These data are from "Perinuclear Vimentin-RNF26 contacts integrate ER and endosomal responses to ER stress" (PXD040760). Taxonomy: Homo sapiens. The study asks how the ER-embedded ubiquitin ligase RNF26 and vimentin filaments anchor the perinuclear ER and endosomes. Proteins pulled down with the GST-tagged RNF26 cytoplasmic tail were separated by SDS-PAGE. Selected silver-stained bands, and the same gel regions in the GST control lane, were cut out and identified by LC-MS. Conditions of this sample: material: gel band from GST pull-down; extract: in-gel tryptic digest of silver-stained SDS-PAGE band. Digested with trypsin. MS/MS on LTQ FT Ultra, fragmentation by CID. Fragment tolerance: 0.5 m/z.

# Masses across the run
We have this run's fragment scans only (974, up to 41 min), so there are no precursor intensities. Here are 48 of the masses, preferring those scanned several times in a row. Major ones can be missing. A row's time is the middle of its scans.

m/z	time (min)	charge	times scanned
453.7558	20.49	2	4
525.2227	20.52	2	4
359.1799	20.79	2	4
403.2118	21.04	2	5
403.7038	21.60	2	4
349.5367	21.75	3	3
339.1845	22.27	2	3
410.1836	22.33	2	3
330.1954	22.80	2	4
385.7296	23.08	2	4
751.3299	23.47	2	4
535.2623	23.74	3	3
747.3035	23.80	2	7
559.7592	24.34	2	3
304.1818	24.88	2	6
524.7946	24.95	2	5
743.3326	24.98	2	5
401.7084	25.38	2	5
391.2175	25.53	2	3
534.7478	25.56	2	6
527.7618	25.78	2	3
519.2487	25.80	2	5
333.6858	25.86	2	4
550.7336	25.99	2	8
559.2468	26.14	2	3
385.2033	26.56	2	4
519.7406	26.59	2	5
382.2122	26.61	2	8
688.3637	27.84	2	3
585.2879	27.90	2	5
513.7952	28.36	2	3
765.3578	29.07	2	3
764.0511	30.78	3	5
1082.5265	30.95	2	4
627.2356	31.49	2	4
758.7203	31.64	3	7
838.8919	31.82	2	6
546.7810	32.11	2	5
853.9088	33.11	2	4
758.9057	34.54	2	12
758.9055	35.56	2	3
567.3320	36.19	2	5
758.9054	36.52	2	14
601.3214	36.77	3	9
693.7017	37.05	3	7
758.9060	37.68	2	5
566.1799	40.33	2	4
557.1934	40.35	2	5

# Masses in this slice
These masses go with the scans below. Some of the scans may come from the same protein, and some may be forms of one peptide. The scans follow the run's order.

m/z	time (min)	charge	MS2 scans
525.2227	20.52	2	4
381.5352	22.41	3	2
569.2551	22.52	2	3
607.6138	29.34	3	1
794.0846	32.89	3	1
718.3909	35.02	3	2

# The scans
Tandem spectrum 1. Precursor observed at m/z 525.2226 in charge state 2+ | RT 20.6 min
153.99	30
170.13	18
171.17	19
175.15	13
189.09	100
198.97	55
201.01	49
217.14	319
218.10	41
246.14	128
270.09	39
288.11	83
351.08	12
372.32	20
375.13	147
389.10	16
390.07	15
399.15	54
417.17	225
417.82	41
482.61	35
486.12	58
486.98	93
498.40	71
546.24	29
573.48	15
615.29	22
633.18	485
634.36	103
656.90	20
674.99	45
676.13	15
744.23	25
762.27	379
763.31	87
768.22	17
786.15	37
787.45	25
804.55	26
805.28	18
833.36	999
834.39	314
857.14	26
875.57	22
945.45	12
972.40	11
Peaks accounted for: y1 +R at 175.15 | y2 +A at 246.14 | y3 +E at 375.13 | y5 +EE at 633.18 | y6 +E at 762.27 | y7 +A at 833.36 | b2 +SE at 217.14 | b3 +A at 288.11 | b4 +E at 417.17 | b5 +E at 546.24 | y4-H2O at 486.12 | y5-H2O at 615.29 | y6-H2O at 744.23 | b2-H2O at 198.97 | b3-H2O at 270.09 | b4-H2O at 399.15 | b7-H2O at 786.15 | a2 at 189.09 | y5 iso1 at 634.36 | y6 iso1 at 763.31 | y7 iso1 at 834.39
Peptide candidates:
- SEAEEEEAR (0.99)

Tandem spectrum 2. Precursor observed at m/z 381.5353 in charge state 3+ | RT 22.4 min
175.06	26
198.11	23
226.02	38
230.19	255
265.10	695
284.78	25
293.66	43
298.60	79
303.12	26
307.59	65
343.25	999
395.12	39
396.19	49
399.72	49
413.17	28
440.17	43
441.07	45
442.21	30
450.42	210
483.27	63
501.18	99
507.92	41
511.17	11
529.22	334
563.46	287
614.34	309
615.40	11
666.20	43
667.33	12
Peaks accounted for: y1 +R at 175.06 | y3 +AG at 303.12 | y5 +PE at 529.22 | y5++ at 265.10 | b4 at 501.18 | b5 +L at 614.34 | b5++ at 307.59 | b4-H2O at 483.27 | b5-H2O++ at 298.60 | b5 iso1 at 615.40
Peptide candidates:
- RQDTLPEAGR (0.98)

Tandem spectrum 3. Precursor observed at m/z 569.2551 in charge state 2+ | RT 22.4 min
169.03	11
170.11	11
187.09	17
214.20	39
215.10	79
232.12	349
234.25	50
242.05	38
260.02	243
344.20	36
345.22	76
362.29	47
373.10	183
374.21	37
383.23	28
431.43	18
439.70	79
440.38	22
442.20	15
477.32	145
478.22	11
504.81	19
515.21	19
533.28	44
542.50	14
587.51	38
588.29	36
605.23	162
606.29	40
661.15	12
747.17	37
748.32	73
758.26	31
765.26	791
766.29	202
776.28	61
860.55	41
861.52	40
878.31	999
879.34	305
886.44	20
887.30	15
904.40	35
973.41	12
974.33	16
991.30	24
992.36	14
Peaks accounted for: y2 +SK at 234.25 | y3 +Q at 362.29 | y4 +D at 477.32 | y5 +Q at 605.23 | y6 +C[+57.0215] at 765.26 | y6++ at 383.23 | y7 +I at 878.31 | y7++ at 439.70 | b2 +C[+57.0215]V at 260.02 | b3 +I at 373.10 | b4 +C[+57.0215] at 533.28 | b6 +QD at 776.28 | b7 +Q at 904.40 | b8 +S at 991.30 | y3-H2O at 344.20 | y6-H2O at 747.17 | b2-H2O at 242.05 | b6-H2O at 758.26 | b7-H2O at 886.44 | a2 at 232.12 | b3 iso1 at 374.21 | y4 iso1 at 478.22 | y5 iso1 at 606.29 | y6 iso1 at 766.29 | y7 iso1 at 879.34 | b8 iso1 at 992.36
Peptide candidates:
- C[+57.0215]VIC[+57.0215]QDQSK (0.99)

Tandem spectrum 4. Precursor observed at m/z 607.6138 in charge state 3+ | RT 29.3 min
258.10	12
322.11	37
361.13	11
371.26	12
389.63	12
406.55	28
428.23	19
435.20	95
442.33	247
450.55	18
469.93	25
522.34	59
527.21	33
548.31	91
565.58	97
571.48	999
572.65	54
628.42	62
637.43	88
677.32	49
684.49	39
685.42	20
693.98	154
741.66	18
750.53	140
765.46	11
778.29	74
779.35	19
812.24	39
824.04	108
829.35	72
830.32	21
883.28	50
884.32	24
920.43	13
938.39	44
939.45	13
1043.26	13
Peaks accounted for: y2 +M[+15.9949]R at 322.11 | y3 +L at 435.20 | y4 +I at 548.31 | y5 +E at 677.32 | y6 +T at 778.29 | y7 +C[+57.0215] at 938.39 | y7++ at 469.93 | b6 at 812.24 | b6++ at 406.55 | b7 +A at 883.28 | b7++ at 442.33 | b8++ +C[+57.0215] at 522.34 | b10++ +TE at 637.43 | b11++ +I at 693.98 | b12++ +L at 750.53 | b13++ +M[+15.9949] at 824.04 | b10-H2O++ at 628.42 | y6 iso1 at 779.35 | b7 iso1 at 884.32 | y7 iso1 at 939.45
Peptide candidates:
- HLC[+57.0215]LC[+57.0215]QAC[+57.0215]TEILM[+15.9949]R (0.99)

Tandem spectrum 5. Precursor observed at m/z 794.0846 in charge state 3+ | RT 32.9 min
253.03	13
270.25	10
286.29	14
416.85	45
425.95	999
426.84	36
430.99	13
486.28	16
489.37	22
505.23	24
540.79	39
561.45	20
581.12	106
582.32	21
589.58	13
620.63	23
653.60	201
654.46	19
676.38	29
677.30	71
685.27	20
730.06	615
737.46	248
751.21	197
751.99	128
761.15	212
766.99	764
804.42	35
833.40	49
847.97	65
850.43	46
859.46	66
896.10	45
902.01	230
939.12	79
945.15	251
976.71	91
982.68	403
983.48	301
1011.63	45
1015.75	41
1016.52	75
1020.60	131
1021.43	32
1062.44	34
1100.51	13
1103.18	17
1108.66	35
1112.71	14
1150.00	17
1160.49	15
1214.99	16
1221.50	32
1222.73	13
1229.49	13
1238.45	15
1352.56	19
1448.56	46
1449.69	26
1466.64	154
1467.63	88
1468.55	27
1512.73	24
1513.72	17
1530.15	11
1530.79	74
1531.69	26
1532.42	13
Peaks accounted for: y6 at 737.46 | y7 +I at 850.43 | y7++ at 425.95 | y12++ at 653.60 | y15++ +M[+15.9949]LE at 847.97 | y20+++ at 751.21 | b4 at 486.28 | b7 +ISM[+15.9949] at 833.40 | b14 at 1530.79 | y17-H2O++ at 939.12 | b14-H2O at 1512.73 | b14 iso1 at 1531.69
Peptide candidates:
- ERAEISM[+15.9949]LEGAVLDIRYGVSR (0.99)

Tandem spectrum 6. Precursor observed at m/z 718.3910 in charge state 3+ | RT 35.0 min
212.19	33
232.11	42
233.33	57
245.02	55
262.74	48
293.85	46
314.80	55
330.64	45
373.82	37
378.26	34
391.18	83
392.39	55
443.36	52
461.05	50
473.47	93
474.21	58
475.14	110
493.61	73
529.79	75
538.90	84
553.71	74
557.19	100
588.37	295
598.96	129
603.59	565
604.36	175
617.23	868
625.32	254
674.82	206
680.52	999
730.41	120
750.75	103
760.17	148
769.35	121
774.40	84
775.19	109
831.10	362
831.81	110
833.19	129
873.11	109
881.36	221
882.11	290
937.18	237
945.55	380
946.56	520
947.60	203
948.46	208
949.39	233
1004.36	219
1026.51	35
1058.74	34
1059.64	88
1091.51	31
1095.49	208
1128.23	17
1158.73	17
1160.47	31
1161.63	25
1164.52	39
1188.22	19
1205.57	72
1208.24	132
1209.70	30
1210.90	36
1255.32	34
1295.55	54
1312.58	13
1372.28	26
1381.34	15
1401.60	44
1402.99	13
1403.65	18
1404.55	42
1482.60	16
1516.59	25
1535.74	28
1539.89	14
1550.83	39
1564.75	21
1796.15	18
Peaks accounted for: y3 +MLK at 391.18 | y5 +PE at 617.23 | y6 +L at 730.41 | y8 +SK at 945.55 | y8++ at 473.47 | y9++ +L at 529.79 | y10 +F at 1205.57 | y10++ at 603.59 | y13++ +KVD at 774.40 | y14++ +L at 831.10 | y15++ +T at 881.36 | y17+++ +FE at 680.52 | b8 at 948.46 | b9 +F at 1095.49 | b11 +LS at 1295.55 | b13++ +KL at 769.35 | b15++ +PE at 882.11 | b17++ +ML at 1004.36 | y16-H2O++ at 937.18 | b2-H2O at 245.02 | b4-H2O at 475.14 | b15-H2O++ or y15-NH3++ at 873.11
Peptide candidates:
- DFETLKVDFLSKLPEMLK (0.99)

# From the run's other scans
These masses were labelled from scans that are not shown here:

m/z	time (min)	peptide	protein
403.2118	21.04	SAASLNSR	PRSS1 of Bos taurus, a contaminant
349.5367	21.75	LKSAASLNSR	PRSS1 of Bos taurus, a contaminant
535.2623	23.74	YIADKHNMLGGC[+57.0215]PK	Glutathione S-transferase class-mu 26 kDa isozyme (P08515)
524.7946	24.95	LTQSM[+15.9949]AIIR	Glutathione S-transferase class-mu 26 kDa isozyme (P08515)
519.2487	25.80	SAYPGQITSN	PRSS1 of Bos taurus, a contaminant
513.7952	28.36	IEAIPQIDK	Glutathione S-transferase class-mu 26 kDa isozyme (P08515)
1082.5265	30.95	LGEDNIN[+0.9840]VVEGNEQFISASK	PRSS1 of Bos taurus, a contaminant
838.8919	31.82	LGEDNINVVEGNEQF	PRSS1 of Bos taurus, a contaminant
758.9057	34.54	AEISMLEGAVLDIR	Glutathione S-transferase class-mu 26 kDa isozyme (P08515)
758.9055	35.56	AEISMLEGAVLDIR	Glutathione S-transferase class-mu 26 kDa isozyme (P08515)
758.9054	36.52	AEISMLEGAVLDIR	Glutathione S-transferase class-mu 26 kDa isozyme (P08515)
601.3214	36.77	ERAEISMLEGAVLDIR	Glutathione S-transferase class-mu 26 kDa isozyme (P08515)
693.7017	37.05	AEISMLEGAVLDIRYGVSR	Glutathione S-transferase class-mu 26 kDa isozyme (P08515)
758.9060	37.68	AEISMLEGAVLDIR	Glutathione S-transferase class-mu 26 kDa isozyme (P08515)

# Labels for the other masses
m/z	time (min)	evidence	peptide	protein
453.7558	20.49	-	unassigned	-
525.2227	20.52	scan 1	SEAEEEEAR	RNF26
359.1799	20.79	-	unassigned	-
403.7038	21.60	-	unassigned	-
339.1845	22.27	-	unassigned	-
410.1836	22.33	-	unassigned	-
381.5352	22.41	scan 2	RQDTLPEAGR	RNF26
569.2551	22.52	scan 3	C[+57.0215]VIC[+57.0215]QDQSK	RNF26
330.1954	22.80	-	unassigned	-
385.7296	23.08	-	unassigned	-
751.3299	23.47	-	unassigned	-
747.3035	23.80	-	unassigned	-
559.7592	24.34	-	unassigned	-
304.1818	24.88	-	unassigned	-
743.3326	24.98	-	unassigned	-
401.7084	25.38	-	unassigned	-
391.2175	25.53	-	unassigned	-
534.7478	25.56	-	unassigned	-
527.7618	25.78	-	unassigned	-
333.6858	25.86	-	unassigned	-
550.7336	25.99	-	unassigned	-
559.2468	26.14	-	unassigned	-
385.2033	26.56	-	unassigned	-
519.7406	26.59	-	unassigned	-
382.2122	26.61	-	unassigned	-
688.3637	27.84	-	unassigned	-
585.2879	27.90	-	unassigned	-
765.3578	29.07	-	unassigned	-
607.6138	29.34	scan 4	HLC[+57.0215]LC[+57.0215]QAC[+57.0215]TEILM[+15.9949]R	RNF26
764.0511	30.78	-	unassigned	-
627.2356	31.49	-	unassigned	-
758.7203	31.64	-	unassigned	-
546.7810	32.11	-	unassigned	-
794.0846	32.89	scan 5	ERAEISM[+15.9949]LEGAVLDIRYGVSR	Glutathione S-transferase class-mu 26 kDa isozyme (P08515)
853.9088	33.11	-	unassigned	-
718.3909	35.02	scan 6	DFETLKVDFLSKLPEMLK	Glutathione S-transferase class-mu 26 kDa isozyme (P08515)
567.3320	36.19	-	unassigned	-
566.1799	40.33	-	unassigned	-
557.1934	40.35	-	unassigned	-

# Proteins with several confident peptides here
- Scans 1, 2, 3 and 4: 4 peptides of E3 ubiquitin-protein ligase RNF26 (RNF26, Q9BY78). These scans cover residues 324-333, 335-343, 380-388 and 397-410 of its 433 residues.
- Scans 5 and 6: 2 peptides of Glutathione S-transferase class-mu 26 kDa isozyme (P08515, Schistosoma japonicum). These scans cover residues 88-108 and 114-131 of its 218 residues.